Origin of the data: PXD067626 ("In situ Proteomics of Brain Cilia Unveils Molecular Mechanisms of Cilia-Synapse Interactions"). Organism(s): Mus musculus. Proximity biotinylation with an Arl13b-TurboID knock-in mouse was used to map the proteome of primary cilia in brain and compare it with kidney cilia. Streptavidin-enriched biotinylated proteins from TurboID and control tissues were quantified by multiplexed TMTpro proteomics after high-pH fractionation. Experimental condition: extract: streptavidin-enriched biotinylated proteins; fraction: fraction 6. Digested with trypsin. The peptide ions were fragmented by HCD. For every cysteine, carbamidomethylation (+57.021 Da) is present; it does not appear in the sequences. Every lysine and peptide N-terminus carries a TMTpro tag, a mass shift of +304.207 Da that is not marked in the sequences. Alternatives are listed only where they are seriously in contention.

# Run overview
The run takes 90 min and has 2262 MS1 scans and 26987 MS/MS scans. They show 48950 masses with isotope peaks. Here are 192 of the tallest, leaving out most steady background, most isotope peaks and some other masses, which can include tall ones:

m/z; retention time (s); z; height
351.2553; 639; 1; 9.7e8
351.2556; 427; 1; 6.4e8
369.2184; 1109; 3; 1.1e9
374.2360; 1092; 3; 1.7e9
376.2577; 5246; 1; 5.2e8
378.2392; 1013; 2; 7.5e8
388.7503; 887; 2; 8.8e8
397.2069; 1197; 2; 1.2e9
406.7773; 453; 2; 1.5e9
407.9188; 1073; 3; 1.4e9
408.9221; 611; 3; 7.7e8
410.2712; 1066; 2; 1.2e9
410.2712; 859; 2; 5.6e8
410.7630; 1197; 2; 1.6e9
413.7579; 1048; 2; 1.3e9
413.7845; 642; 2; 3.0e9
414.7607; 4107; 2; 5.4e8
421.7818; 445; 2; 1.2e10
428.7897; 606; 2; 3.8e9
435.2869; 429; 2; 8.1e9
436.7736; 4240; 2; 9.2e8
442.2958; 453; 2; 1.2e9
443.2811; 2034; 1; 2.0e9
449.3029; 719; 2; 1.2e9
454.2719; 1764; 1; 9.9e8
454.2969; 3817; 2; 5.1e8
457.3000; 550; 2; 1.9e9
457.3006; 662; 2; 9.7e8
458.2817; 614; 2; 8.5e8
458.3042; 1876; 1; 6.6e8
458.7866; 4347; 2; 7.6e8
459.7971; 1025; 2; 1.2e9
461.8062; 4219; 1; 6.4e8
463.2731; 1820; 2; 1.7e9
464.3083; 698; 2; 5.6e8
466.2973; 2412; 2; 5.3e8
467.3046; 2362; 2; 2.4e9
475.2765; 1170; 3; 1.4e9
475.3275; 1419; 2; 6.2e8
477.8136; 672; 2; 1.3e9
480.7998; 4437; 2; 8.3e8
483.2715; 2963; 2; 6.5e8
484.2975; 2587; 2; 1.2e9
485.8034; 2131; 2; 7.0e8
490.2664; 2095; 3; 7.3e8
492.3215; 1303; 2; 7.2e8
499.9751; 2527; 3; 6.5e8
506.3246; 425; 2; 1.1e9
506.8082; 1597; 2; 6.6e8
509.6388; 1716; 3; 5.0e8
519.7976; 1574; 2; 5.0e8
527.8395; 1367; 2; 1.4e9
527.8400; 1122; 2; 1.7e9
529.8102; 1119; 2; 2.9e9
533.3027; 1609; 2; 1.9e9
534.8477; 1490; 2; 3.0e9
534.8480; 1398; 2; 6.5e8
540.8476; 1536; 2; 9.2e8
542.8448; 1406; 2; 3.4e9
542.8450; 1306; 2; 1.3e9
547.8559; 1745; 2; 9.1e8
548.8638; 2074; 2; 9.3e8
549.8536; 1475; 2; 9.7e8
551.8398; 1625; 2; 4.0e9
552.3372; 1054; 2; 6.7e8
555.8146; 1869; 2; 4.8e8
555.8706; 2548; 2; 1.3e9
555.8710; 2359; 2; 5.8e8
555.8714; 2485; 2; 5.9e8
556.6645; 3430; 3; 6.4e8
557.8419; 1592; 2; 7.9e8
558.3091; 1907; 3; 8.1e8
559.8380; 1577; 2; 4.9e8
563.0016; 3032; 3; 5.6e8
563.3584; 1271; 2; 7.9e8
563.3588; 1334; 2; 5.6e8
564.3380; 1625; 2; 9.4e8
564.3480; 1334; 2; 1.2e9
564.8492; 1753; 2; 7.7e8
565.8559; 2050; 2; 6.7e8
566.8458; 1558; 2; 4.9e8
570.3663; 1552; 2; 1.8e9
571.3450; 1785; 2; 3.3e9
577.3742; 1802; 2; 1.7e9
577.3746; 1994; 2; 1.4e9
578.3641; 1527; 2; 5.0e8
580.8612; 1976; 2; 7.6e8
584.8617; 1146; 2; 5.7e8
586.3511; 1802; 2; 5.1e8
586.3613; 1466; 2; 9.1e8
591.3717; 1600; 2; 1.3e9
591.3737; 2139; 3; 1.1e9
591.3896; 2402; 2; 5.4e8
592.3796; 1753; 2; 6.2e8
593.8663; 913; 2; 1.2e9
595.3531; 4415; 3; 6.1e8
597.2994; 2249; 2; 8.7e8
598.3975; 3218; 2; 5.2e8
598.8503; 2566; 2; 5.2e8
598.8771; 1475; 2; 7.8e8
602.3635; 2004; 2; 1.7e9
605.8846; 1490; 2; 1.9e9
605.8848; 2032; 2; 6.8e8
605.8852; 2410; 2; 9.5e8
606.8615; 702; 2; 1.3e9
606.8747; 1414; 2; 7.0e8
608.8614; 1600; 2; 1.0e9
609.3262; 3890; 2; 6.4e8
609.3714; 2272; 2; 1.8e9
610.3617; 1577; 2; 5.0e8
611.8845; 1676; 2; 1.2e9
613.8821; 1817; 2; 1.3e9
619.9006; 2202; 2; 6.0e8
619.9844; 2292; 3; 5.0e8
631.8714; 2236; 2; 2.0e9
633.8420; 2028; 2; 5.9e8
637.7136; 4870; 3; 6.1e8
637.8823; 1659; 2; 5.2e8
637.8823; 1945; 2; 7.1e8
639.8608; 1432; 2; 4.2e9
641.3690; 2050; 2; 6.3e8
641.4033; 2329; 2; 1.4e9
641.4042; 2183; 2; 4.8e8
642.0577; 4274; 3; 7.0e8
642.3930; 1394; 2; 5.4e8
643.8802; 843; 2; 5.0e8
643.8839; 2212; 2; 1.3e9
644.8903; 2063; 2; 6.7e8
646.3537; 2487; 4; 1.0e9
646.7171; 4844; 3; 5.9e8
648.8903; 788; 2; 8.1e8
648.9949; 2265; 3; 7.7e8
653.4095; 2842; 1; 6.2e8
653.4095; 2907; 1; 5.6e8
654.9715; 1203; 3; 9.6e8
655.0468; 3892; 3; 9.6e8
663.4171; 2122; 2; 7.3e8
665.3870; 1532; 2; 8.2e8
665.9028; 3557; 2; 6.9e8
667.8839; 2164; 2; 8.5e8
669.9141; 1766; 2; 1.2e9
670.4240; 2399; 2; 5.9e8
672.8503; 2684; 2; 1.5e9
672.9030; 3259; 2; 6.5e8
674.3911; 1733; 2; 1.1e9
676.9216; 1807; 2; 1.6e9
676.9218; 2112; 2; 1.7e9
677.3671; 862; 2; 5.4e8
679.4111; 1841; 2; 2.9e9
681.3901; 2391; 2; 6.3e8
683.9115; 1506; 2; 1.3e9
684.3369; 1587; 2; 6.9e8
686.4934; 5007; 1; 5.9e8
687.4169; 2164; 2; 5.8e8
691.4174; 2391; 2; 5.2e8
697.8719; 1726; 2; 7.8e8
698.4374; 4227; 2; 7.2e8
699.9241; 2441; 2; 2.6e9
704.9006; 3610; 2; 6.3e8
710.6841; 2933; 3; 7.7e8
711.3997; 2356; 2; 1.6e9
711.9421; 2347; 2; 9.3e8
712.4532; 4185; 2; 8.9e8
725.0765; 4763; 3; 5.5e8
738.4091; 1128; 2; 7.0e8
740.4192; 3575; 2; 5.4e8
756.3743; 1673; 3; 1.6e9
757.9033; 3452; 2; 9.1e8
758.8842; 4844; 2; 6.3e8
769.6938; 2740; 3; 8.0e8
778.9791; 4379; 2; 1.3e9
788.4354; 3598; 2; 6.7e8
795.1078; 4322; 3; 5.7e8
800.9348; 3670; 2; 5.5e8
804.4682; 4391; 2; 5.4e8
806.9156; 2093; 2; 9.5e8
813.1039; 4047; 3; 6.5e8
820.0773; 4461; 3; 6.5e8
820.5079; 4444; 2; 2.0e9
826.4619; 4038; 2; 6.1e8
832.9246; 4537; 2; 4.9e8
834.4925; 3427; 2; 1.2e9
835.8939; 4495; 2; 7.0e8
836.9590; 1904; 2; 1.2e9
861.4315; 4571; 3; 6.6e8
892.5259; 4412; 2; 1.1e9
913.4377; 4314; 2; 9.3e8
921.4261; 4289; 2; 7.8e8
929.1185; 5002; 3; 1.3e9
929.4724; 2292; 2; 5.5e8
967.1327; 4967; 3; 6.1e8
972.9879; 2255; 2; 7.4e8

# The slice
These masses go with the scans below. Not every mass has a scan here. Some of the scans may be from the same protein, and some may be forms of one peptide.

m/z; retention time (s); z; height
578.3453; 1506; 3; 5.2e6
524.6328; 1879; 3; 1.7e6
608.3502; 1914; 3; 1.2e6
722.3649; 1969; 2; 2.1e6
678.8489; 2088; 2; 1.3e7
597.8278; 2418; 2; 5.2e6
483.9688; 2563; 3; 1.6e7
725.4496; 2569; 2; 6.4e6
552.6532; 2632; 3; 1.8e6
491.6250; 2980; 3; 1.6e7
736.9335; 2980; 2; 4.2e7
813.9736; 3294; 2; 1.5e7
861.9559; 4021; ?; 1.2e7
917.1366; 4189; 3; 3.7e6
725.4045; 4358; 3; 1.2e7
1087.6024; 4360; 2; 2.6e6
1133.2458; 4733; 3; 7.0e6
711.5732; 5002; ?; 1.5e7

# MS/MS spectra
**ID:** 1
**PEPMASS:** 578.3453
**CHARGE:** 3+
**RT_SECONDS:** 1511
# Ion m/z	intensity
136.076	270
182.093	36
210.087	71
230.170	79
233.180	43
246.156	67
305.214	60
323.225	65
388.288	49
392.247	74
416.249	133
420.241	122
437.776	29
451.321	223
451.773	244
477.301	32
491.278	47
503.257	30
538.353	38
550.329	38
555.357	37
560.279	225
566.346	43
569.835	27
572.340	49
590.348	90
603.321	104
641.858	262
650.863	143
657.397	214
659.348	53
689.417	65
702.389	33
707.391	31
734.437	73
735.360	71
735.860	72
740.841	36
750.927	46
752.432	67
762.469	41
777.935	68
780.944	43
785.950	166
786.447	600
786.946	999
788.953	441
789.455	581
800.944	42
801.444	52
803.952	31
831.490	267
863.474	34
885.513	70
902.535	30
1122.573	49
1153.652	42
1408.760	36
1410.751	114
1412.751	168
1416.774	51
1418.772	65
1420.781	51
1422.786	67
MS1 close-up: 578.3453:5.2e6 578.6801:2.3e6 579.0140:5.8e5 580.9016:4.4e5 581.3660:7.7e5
Candidate peptides:
1. DAVVGRPPADK: almost certain
Source protein: Atlastin-3 (Atl3, Q91YH5)
Peak annotations: {"tag ion": 305.214, "a1": 392.247, "y5 2+": 416.249, "b1": 420.241, "y1": 451.321, "b6 2+": 451.773, "b2": 491.278, "y2": 566.346, "y8 2+": 572.340, "b3": 590.348, "b10 2+": 641.858, "y10 2+": 657.397, "b4": 689.417, "y4": 734.437, "y5": 831.490, "b6-NH3": 885.513, "b6": 902.535}

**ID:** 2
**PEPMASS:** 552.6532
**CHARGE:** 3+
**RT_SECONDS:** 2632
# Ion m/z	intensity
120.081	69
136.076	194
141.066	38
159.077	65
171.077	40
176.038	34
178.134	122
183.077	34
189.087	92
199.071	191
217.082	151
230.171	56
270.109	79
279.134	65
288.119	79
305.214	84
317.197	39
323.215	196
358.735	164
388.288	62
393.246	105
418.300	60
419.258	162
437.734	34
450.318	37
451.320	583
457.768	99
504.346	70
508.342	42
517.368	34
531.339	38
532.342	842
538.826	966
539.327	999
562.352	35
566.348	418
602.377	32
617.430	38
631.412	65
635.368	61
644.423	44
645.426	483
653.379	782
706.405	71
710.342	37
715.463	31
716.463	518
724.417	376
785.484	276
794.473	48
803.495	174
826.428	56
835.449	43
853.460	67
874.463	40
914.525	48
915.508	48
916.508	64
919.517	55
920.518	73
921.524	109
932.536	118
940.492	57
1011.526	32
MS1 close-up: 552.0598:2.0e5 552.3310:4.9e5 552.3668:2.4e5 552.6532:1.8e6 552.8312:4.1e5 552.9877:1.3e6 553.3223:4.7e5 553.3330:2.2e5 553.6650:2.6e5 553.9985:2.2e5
Candidate peptides:
1. NLLASEASDK: almost certain
Source protein: WD repeat-containing protein 7 (Wdr7, Q920I9)
Peak annotations: {"internal AS-H2O": 141.066, "internal AS": 159.077, "internal SE-CO": 189.087, "internal SE-H2O": 199.071, "internal SE": 217.082, "internal ASE-H2O": 270.109, "internal ASE": 288.119, "tag ion": 305.214, "b1": 419.258, "y1": 451.320, "a2": 504.346, "b2": 532.342, "y2": 566.348, "a3": 617.430, "y3-H2O": 635.368, "b3": 645.426, "y3": 653.379, "y4-H2O": 706.405, "b4": 716.463, "y4": 724.417, "b5-H2O": 785.484, "b5": 803.495, "y5-H2O": 835.449, "y5": 853.460, "b6-H2O": 914.525, "b6-NH3": 915.508, "b6": 932.536, "y6": 940.492, "y7": 1011.526}

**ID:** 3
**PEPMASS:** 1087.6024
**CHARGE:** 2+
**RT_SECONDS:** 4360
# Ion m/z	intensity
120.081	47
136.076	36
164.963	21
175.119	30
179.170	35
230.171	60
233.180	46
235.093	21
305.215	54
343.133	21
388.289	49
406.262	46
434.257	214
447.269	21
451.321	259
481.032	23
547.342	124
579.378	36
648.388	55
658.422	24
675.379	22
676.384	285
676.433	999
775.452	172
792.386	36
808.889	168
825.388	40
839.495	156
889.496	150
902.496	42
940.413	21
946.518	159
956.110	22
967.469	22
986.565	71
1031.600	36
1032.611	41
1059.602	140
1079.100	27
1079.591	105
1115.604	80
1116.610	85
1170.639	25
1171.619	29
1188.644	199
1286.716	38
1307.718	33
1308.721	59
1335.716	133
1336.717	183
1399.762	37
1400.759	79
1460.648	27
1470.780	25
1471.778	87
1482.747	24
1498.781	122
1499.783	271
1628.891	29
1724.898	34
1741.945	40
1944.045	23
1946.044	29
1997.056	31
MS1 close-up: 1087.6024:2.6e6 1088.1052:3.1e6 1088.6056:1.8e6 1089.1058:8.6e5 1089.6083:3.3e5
Candidate peptides:
1. ELEVNGIEFYPQK: almost certain
Source protein: Neuronal-specific septin-3 (Septin3, Q9Z1S5)
Peak annotations: {"immonium F": 120.081, "immonium Y": 136.076, "tag ion": 305.215, "a1": 406.262, "b1": 434.257, "y1": 451.321, "b2": 547.342, "y2": 579.378, "a3": 648.388, "y3-H2O": 658.422, "b3": 676.384, "y3": 676.433, "b4": 775.452, "y4": 839.495, "b5": 889.496, "b6": 946.518, "y5": 986.565, "a7": 1031.600, "a7 13C": 1032.611, "b7": 1059.602, "precursor-NH3 2+": 1079.100, "y6": 1115.604, "y6 13C": 1116.610, "b8-H2O": 1170.639, "b8-NH3": 1171.619, "b8": 1188.644, "a9": 1307.718, "b9": 1335.716, "b9 13C": 1336.717, "y9": 1399.762, "a10": 1470.780, "b10": 1498.781}

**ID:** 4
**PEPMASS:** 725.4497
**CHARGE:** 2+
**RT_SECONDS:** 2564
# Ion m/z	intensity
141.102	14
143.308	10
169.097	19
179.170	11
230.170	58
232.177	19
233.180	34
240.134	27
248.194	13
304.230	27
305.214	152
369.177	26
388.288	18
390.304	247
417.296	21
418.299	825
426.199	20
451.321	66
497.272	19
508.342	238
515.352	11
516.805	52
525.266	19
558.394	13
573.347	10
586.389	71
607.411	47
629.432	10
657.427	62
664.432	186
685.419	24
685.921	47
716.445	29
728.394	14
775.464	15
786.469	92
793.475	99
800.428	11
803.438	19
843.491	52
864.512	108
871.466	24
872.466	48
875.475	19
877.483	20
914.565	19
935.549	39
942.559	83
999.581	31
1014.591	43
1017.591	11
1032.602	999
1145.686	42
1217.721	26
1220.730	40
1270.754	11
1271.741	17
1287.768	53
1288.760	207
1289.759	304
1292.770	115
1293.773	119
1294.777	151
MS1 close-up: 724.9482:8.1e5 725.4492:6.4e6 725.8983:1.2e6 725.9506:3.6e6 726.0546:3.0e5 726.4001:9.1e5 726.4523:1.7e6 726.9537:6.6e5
Candidate peptides:
1. LPAAEGVGK: almost certain
Source protein: WD repeat-containing protein 7 (Wdr7, Q920I9)
Peak annotations: {"internal PA-CO": 141.102, "internal PA": 169.097, "internal PAA": 240.134, "tag ion": 305.214, "internal PAAE": 369.177, "a1": 390.304, "b1": 418.299, "internal PAAEG": 426.199, "y1": 451.321, "y2": 508.342, "b2": 515.352, "y8 2+": 516.805, "internal PAAEGV": 525.266, "a3": 558.394, "b3": 586.389, "y3": 607.411, "a4": 629.432, "b4": 657.427, "y4": 664.432, "precursor-H2O 2+": 716.445, "y5-H2O": 775.464, "b5": 786.469, "y5": 793.475, "b6": 843.491, "y6": 864.512, "a7": 914.565, "y7": 935.549, "b7": 942.559, "b8": 999.581, "y8-H2O": 1014.591, "y8": 1032.602}

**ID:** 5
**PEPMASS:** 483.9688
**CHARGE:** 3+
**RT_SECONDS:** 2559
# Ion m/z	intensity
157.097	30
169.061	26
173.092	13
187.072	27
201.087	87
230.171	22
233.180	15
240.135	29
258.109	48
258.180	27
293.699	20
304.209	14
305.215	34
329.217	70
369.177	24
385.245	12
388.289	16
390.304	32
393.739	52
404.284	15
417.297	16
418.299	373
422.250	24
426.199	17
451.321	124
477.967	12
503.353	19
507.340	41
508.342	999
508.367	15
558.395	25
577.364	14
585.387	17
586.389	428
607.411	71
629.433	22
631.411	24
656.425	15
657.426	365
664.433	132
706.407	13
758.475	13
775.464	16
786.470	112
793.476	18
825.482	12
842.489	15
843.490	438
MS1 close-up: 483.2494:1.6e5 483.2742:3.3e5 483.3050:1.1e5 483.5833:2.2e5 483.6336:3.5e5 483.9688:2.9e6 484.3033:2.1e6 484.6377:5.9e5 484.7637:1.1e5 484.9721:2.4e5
Same neutral mass as scan 4, in a different charge state and at about the same time. Recurring here: scan 4's b4, b5, b6, y1, y2, y3, y4 and y5.
Candidate peptides:
1. LPAAEGVGK: almost certain
Source protein: WD repeat-containing protein 7 (Wdr7, Q920I9)
Peak annotations: {"internal GV": 157.097, "internal EG-H2O": 169.061, "internal AE-CO": 173.092, "internal EG": 187.072, "internal AE": 201.087, "internal PAA": 240.135, "internal AEG": 258.109, "y3 2+": 304.209, "tag ion": 305.215, "internal PAAE": 369.177, "a1": 390.304, "b1": 418.299, "internal PAAEG": 426.199, "y1": 451.321, "precursor-H2O 3+": 477.967, "y2": 508.342, "a3": 558.395, "b3": 586.389, "y3": 607.411, "a4": 629.433, "b4": 657.426, "y4": 664.433, "a5": 758.475, "y5-H2O": 775.464, "b5": 786.470, "y5": 793.476, "b6-H2O": 825.482, "b6": 843.490}

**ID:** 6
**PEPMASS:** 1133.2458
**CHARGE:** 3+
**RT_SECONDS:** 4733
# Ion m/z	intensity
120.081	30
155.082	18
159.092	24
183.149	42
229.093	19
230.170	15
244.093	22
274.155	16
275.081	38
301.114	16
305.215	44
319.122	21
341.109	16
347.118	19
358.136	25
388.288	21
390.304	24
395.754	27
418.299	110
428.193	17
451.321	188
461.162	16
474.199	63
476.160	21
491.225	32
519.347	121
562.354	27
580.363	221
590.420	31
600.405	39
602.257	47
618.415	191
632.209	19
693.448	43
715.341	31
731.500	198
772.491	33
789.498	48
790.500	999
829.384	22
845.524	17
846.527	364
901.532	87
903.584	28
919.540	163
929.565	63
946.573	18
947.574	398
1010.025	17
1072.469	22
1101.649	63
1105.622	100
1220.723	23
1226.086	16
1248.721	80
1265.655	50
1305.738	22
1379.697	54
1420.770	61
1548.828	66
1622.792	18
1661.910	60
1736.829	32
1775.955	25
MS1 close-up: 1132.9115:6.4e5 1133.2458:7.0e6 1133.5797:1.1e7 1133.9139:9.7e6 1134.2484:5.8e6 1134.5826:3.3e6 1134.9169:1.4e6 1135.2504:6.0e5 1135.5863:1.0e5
Candidate peptides:
1. LTVIDTPGFGDQINNENCWEPIEK: almost certain
Source protein: Neuronal-specific septin-3 (Septin3, Q9Z1S5)
Peak annotations: {"immonium F": 120.081, "internal PG": 155.082, "immonium W": 159.092, "internal NN": 229.093, "internal DQ": 244.093, "internal NC": 275.081, "internal GDQ": 301.114, "tag ion": 305.215, "internal CW-CO": 319.122, "internal CW": 347.118, "internal NNE": 358.136, "a1": 390.304, "y4 2+": 395.754, "b1": 418.299, "y1": 451.321, "internal NCW": 461.162, "internal PGFGD": 474.199, "internal CWE": 476.160, "b2": 519.347, "y2-H2O": 562.354, "y2": 580.363, "a3": 590.420, "b3-H2O": 600.405, "internal PGFGDQ": 602.257, "b3": 618.415, "y3": 693.448, "b4": 731.500, "y4-H2O": 772.491, "y4": 790.500, "b5": 846.527, "y5-H2O": 901.532, "y5": 919.540, "b6-H2O": 929.565, "b6": 947.574, "b8": 1101.649, "y6": 1105.622, "a9": 1220.723, "y18 2+": 1226.086, "b9": 1248.721, "y7": 1265.655, "b10": 1305.738, "y8": 1379.697, "b11": 1420.770, "b12": 1548.828, "y10": 1622.792, "b13": 1661.910, "y11": 1736.829, "b14": 1775.955}

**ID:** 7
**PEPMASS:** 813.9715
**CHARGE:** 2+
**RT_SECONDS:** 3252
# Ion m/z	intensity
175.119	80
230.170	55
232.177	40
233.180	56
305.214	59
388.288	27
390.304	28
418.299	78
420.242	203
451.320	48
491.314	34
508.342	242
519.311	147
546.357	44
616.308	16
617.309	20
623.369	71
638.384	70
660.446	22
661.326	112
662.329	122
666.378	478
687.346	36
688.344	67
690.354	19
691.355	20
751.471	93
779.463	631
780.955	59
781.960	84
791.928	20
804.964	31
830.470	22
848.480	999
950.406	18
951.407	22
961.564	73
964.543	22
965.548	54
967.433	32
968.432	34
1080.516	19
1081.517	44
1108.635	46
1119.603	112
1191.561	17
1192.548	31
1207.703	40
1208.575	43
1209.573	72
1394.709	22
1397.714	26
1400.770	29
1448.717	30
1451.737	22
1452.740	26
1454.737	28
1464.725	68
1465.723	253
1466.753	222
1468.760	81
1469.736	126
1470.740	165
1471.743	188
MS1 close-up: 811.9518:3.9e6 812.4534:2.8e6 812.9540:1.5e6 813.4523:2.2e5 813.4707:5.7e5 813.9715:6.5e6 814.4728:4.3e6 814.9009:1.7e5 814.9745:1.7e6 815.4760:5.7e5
Candidate peptides:
1. DVFIPQDGK: almost certain
Source protein: Cysteine--tRNA ligase, cytoplasmic (Cars1, Q9ER72)
Peak annotations: {"tag ion": 305.214, "b1": 420.242, "y1": 451.320, "a2": 491.314, "y2": 508.342, "b2": 519.311, "y3": 623.369, "a3": 638.384, "b3": 666.378, "a4": 751.471, "b4": 779.463, "precursor-H2O 2+": 804.964, "y5-H2O": 830.470, "y5": 848.480, "y6": 961.564, "y7": 1108.635, "b7": 1119.603, "y8": 1207.703}

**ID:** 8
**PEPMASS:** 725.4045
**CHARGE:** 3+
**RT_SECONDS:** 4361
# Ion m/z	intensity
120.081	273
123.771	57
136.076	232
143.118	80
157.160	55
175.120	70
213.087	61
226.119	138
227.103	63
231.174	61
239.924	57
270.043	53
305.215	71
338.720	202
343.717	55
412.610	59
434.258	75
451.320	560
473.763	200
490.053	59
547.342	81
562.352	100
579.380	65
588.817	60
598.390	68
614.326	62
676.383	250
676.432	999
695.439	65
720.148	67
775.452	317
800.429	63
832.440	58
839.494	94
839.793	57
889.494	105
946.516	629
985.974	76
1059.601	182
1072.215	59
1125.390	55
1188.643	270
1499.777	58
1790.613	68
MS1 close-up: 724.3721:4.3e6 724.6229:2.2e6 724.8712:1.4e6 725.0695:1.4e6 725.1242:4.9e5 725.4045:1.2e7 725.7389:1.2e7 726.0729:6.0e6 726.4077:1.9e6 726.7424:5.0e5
The same neutral mass as scan 3, at another charge and at about the same time. Recurring here: scan 3's b5, b6, b7, b8, y1, y2, y3 and y4.
Candidate peptides:
1. ELEVNGIEFYPQK: almost certain
Source protein: Neuronal-specific septin-3 (Septin3, Q9Z1S5)
Peak annotations: {"immonium F": 120.081, "immonium Y": 136.076, "internal PQ": 226.119, "tag ion": 305.215, "y3 2+": 338.720, "b1": 434.258, "y1": 451.320, "b2": 547.342, "y2-NH3": 562.352, "y2": 579.380, "b3": 676.383, "y3": 676.432, "b4": 775.452, "y4": 839.494, "b5": 889.494, "b6": 946.516, "b7": 1059.601, "b8": 1188.643}

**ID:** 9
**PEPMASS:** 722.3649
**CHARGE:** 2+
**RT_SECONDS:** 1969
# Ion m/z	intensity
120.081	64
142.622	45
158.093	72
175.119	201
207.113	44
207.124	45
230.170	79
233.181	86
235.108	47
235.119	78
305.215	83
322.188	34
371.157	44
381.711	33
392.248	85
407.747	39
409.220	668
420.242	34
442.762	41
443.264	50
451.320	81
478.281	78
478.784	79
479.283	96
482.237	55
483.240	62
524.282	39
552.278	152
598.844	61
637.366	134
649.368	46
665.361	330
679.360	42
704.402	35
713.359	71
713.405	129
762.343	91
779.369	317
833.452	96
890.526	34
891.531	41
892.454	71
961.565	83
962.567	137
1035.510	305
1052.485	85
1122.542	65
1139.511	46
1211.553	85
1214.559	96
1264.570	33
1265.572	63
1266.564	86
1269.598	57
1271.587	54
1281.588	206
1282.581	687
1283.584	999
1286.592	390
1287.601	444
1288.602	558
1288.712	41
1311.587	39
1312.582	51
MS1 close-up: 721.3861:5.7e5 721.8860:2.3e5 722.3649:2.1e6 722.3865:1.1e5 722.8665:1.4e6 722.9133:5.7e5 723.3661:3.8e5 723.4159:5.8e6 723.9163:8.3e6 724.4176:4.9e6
Candidate peptides:
1. SCLPASDSFR: almost certain
Source protein: WD repeat-containing protein 7 (Wdr7, Q920I9)
Peak annotations: {"immonium F": 120.081, "y1-NH3": 158.093, "y1": 175.119, "tag ion": 305.215, "y2": 322.188, "internal PASD": 371.157, "b1": 392.248, "y3": 409.220, "a2": 524.282, "b2": 552.278, "a3": 637.366, "b3": 665.361, "precursor-H2O 2+": 713.359, "y7-NH3": 762.343, "y7": 779.369, "b5": 833.452, "y8": 892.454, "b7": 1035.510, "y9": 1052.485, "b8": 1122.542}

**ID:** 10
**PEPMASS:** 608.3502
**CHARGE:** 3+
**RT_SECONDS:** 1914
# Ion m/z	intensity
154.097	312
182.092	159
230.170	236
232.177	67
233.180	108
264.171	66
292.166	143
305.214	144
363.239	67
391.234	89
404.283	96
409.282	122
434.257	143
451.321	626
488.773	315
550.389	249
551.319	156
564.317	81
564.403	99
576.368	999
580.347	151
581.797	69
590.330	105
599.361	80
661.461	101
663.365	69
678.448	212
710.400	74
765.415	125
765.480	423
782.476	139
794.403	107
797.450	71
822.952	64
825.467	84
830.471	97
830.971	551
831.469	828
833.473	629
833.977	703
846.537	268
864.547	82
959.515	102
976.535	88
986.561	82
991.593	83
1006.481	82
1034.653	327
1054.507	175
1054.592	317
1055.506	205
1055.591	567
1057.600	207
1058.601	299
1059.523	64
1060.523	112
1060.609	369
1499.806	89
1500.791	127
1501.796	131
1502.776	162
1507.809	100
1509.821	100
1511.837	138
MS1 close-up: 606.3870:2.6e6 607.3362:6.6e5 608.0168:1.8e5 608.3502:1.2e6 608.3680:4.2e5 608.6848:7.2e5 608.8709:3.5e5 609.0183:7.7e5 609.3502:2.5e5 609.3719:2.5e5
Candidate peptides:
1. EATGMPDRPIK: highly likely
Source protein: T-cell activation inhibitor, mitochondrial (TCAIM, Q66JZ4)
Peak annotations: {"tag ion": 305.214, "y4 2+": 409.282, "b1": 434.257, "y1": 451.321, "y2": 564.403, "b8 2+": 581.797, "y3": 661.461, "b4": 663.365, "b5": 794.403, "b7": 1006.481}

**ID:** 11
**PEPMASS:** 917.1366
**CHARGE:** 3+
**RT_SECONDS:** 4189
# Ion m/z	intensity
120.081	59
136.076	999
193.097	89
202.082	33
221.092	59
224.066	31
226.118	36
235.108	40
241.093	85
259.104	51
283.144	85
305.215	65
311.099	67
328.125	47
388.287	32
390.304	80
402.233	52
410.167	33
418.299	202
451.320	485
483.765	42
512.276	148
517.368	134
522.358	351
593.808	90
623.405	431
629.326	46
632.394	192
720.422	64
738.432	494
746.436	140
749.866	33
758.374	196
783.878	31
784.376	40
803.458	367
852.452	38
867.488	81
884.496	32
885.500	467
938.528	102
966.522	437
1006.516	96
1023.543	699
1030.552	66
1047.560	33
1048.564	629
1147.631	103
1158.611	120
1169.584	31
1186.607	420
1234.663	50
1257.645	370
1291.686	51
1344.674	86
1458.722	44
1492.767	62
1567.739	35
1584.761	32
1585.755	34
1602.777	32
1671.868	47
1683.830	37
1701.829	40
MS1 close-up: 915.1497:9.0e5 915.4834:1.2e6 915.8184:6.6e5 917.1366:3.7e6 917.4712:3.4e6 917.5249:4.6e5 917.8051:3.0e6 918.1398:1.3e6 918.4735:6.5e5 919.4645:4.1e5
Candidate peptides:
1. IVDNGYGYASNGSVYFDTAK: almost certain
Source protein: Cysteine--tRNA ligase, cytoplasmic (Cars1, Q9ER72)
Peak annotations: {"immonium F": 120.081, "immonium Y": 136.076, "internal GY-CO": 193.097, "internal SN": 202.082, "internal GY": 221.092, "internal YA": 235.108, "internal SNG-H2O": 241.093, "internal SNG": 259.104, "tag ion": 305.215, "a1": 390.304, "b1": 418.299, "y1": 451.320, "b2": 517.368, "y2": 522.358, "y3": 623.405, "b3": 632.394, "y4-H2O": 720.422, "y4": 738.432, "b4": 746.436, "b5": 803.458, "y5-H2O": 867.488, "y5": 885.500, "a6": 938.528, "b6": 966.522, "b7-NH3": 1006.516, "b7": 1023.543, "y6-H2O": 1030.552, "y6": 1048.564, "y7": 1147.631, "a8": 1158.611, "b8-NH3": 1169.584, "b8": 1186.607, "y8": 1234.663, "b9": 1257.645, "y9": 1291.686, "b10": 1344.674, "b11": 1458.722, "y11": 1492.767, "b13-H2O": 1584.761, "b13-NH3": 1585.755, "b13": 1602.777, "b14-H2O": 1683.830, "b14": 1701.829}

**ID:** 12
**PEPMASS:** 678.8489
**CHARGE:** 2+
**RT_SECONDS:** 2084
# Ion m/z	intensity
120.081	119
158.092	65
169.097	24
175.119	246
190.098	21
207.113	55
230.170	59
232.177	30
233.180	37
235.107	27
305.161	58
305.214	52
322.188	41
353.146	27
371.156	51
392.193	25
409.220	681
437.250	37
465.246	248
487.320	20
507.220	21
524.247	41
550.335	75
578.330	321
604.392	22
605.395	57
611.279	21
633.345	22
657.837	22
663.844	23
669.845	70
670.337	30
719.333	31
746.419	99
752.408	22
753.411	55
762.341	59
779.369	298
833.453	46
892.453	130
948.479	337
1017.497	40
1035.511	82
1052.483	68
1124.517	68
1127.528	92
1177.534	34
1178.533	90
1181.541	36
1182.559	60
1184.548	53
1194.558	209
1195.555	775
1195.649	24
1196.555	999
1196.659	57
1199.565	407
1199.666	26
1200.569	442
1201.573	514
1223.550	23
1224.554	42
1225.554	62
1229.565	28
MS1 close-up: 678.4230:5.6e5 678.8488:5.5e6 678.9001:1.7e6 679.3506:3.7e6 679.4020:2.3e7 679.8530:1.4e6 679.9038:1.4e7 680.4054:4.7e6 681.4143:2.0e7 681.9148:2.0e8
Relative to scan 9, the neutral mass is about 87.03 Da lighter. Recurring here: that scan's y1, y2, y3, y7 and y8. Shifted by that mass: that scan's b2 to 465.246 (b1 here), b3 to 578.330 (b2 here), b5 to 746.419 (b4 here), b7 to 948.479 (b6 here), b8 to 1035.511 (b7 here).
Candidate peptides:
1. CLPASDSFR: almost certain
Source protein: WD repeat-containing protein 7 (Wdr7, Q920I9)
Peak annotations: {"immonium F": 120.081, "y1-NH3": 158.092, "internal PA": 169.097, "y1": 175.119, "internal SF-CO": 207.113, "internal SF": 235.107, "y2-NH3": 305.161, "tag ion": 305.214, "y2": 322.188, "internal PASD": 371.156, "y3-NH3": 392.193, "y3": 409.220, "a1": 437.250, "b1": 465.246, "y4-NH3": 507.220, "y4": 524.247, "a2": 550.335, "b2": 578.330, "y5": 611.279, "precursor-H2O 2+": 669.845, "precursor-NH3 2+": 670.337, "b4": 746.419, "y7-NH3": 762.341, "y7": 779.369, "b5": 833.453, "y8": 892.453, "b6": 948.479, "b7-H2O": 1017.497, "b7": 1035.511}

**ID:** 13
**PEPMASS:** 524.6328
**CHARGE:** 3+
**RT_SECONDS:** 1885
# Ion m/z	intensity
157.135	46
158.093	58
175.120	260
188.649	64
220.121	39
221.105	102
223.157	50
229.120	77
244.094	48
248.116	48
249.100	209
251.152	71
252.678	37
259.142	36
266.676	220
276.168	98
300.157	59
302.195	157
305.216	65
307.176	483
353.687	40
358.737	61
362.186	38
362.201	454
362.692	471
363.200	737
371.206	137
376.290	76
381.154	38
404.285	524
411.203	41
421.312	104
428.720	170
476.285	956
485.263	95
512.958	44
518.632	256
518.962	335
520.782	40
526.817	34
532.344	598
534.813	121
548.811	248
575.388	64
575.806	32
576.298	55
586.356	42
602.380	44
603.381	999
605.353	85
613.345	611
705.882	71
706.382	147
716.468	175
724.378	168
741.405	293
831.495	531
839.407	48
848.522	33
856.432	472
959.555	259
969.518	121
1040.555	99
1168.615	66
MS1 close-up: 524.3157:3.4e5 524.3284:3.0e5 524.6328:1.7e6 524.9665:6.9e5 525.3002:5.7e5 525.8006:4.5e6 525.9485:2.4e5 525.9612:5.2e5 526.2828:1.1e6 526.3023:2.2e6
Candidate peptides:
1. VQALDQHLSTR: almost certain
Source protein: Cysteine--tRNA ligase, cytoplasmic (Cars1, Q9ER72)
Peak annotations: {"y1-NH3": 158.093, "y1": 175.120, "internal HL-CO": 223.157, "internal LD": 229.120, "internal DQ": 244.094, "internal HL": 251.152, "y2-NH3": 259.142, "y2": 276.168, "internal ALD": 300.157, "tag ion": 305.216, "y5 2+": 307.176, "y6-H2O 2+": 362.201, "y6-NH3 2+": 362.692, "y3": 363.200, "y6 2+": 371.206, "a1": 376.290, "internal DQH": 381.154, "b1": 404.285, "y7 2+": 428.720, "y4": 476.285, "y8 2+": 485.263, "precursor-H2O 3+": 518.632, "precursor-NH3 3+": 518.962, "y9 2+": 520.782, "b2": 532.344, "b7 2+": 548.811, "a3": 575.388, "y10-H2O 2+": 575.806, "y10-NH3 2+": 576.298, "b3-NH3": 586.356, "b3": 603.381, "b8 2+": 605.353, "y5": 613.345, "b4": 716.468, "y6-NH3": 724.378, "y6": 741.405, "b5": 831.495, "y7-NH3": 839.407, "y7": 856.432, "b6": 959.555, "y8": 969.518, "y9": 1040.555, "y10": 1168.615}

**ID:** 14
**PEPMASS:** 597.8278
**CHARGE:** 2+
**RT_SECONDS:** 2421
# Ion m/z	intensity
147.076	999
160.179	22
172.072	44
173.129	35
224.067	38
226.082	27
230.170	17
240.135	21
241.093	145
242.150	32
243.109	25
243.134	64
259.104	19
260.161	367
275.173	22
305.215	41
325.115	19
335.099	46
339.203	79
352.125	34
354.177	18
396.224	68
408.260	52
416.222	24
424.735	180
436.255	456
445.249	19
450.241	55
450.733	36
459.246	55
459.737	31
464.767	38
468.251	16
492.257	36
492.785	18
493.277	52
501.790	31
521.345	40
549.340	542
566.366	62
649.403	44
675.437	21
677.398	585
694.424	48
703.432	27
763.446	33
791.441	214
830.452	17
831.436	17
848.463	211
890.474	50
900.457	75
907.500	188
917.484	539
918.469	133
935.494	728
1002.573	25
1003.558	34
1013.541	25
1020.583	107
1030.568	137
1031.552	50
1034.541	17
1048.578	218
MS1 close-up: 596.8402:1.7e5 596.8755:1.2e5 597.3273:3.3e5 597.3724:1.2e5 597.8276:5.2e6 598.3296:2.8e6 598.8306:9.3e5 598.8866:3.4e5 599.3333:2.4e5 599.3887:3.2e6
Candidate peptides:
1. MLQNGSLQ: almost certain
Source protein: Cysteine--tRNA ligase, cytoplasmic (Cars1, Q9ER72)
Peak annotations: {"y1": 147.076, "internal NG": 172.072, "internal NGS-H2O": 241.093, "y2-H2O": 242.150, "internal QN": 243.109, "y2-NH3": 243.134, "internal NGS": 259.104, "y2": 260.161, "tag ion": 305.215, "a1": 408.260, "b1": 436.255, "a2": 521.345, "b2": 549.340, "a3": 649.403, "b3": 677.398, "a4": 763.446, "b4": 791.441, "b5-H2O": 830.452, "b5-NH3": 831.436, "b5": 848.463, "a6": 907.500, "b6-H2O": 917.484, "b6-NH3": 918.469, "b6": 935.494, "a7": 1020.583, "b7-H2O": 1030.568, "b7-NH3": 1031.552, "b7": 1048.578}

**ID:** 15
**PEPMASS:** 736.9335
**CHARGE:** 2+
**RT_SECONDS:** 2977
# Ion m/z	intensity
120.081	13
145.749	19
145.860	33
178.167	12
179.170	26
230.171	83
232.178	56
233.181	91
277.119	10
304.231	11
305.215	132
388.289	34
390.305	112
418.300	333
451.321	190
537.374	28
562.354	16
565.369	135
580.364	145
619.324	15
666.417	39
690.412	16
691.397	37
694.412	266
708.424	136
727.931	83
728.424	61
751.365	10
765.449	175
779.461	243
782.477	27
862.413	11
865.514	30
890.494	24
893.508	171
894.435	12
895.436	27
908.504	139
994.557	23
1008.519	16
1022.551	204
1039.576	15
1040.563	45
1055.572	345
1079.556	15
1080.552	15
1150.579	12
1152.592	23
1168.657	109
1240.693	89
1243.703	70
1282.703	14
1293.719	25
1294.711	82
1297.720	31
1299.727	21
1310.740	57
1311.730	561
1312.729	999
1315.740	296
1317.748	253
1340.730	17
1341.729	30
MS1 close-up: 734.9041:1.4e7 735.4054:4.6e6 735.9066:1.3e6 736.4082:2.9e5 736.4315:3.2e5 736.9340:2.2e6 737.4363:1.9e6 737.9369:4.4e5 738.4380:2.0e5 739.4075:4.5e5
Candidate peptides:
1. LFEAQEK: almost certain
Source protein: Cysteine--tRNA ligase, cytoplasmic (Cars1, Q9ER72)
Peak annotations: {"immonium F": 120.081, "internal FE": 277.119, "tag ion": 305.215, "a1": 390.305, "b1": 418.300, "y1": 451.321, "a2": 537.374, "y2-H2O": 562.354, "b2": 565.369, "y2": 580.364, "a3": 666.417, "y3-H2O": 690.412, "y3-NH3": 691.397, "b3": 694.412, "y3": 708.424, "precursor-H2O 2+": 727.931, "precursor-NH3 2+": 728.424, "b4": 765.449, "y4": 779.461, "a5": 865.514, "y5-H2O": 890.494, "b5": 893.508, "y5": 908.504, "a6": 994.557, "b6": 1022.551, "y6": 1055.572}

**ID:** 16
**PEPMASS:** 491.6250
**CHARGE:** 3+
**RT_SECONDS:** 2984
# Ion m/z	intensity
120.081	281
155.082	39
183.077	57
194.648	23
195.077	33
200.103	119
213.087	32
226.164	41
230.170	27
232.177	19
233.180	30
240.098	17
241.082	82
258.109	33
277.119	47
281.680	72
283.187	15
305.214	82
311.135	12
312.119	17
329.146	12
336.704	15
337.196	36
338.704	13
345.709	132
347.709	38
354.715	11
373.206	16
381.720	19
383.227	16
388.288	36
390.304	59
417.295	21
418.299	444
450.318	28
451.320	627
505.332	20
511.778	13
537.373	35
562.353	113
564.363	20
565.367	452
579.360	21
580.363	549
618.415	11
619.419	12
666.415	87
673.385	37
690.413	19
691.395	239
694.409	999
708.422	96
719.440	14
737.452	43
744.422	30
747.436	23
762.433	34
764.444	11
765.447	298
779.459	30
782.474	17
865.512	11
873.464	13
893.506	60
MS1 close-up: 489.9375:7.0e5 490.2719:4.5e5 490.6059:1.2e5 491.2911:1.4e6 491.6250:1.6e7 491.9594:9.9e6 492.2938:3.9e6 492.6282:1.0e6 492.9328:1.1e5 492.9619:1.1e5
Same neutral mass as scan 15, at another charge and at about the same time. Shared peaks include that scan's b2, b3, b4, b5, y1, y2, y3 and y4.
Candidate peptides:
1. LFEAQEK: almost certain
Source protein: Cysteine--tRNA ligase, cytoplasmic (Cars1, Q9ER72)
Peak annotations: {"immonium F": 120.081, "internal AQ": 200.103, "y1 2+": 226.164, "internal QE-H2O": 240.098, "internal QE": 258.109, "internal FE": 277.119, "y2-H2O 2+": 281.680, "tag ion": 305.214, "internal EAQ-H2O": 311.135, "internal EAQ": 329.146, "y3-H2O 2+": 345.709, "y3 2+": 354.715, "y4-NH3 2+": 381.720, "a1": 390.304, "b1": 418.299, "y1": 451.320, "a2": 537.373, "y2-H2O": 562.353, "b2": 565.367, "y2": 580.363, "a3": 666.415, "y3-H2O": 690.413, "y3-NH3": 691.395, "b3": 694.409, "y3": 708.422, "a4": 737.452, "b4-H2O": 747.436, "y4-NH3": 762.433, "b4": 765.447, "y4": 779.459, "a5": 865.512, "b5": 893.506}

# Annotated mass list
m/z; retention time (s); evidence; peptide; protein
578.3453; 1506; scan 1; DAVVGRPPADK; Atl3
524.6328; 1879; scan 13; VQALDQHLSTR; Cars1
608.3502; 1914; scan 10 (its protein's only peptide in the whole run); EATGMPDRPIK; TCAIM (rests on one peptide)
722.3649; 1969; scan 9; SCLPASDSFR; Wdr7
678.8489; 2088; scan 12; CLPASDSFR; Wdr7
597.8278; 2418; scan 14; MLQNGSLQ; Cars1
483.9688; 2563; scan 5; LPAAEGVGK; Wdr7
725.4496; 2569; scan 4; LPAAEGVGK; Wdr7
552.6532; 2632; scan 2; NLLASEASDK; Wdr7
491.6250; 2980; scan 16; LFEAQEK; Cars1
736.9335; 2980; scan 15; LFEAQEK; Cars1
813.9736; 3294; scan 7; DVFIPQDGK; Cars1
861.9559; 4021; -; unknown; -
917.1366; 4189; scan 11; IVDNGYGYASNGSVYFDTAK; Cars1
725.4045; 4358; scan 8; ELEVNGIEFYPQK; Septin3
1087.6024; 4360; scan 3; ELEVNGIEFYPQK; Septin3
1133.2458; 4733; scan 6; LTVIDTPGFGDQINNENCWEPIEK; Septin3
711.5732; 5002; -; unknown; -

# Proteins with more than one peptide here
- Scans 2, 4, 5, 9 and 12: 4 peptides of WD repeat-containing protein 7 (Wdr7, Q920I9). These scans cover residues 288-297, 654-663 and 869-877 of its 1489 residues.
- Scans 3, 6 and 8: 2 peptides of Neuronal-specific septin-3 (Septin3, Q9Z1S5). These scans cover residues 121-144 and 227-239 of its 350 residues.
- Scans 7, 11, 13, 14, 15 and 16: 5 peptides of Cysteine--tRNA ligase, cytoplasmic (Cars1, Q9ER72). These scans cover residues 25-35, 123-131, 338-357, 810-816 and 824-831 of its 831 residues.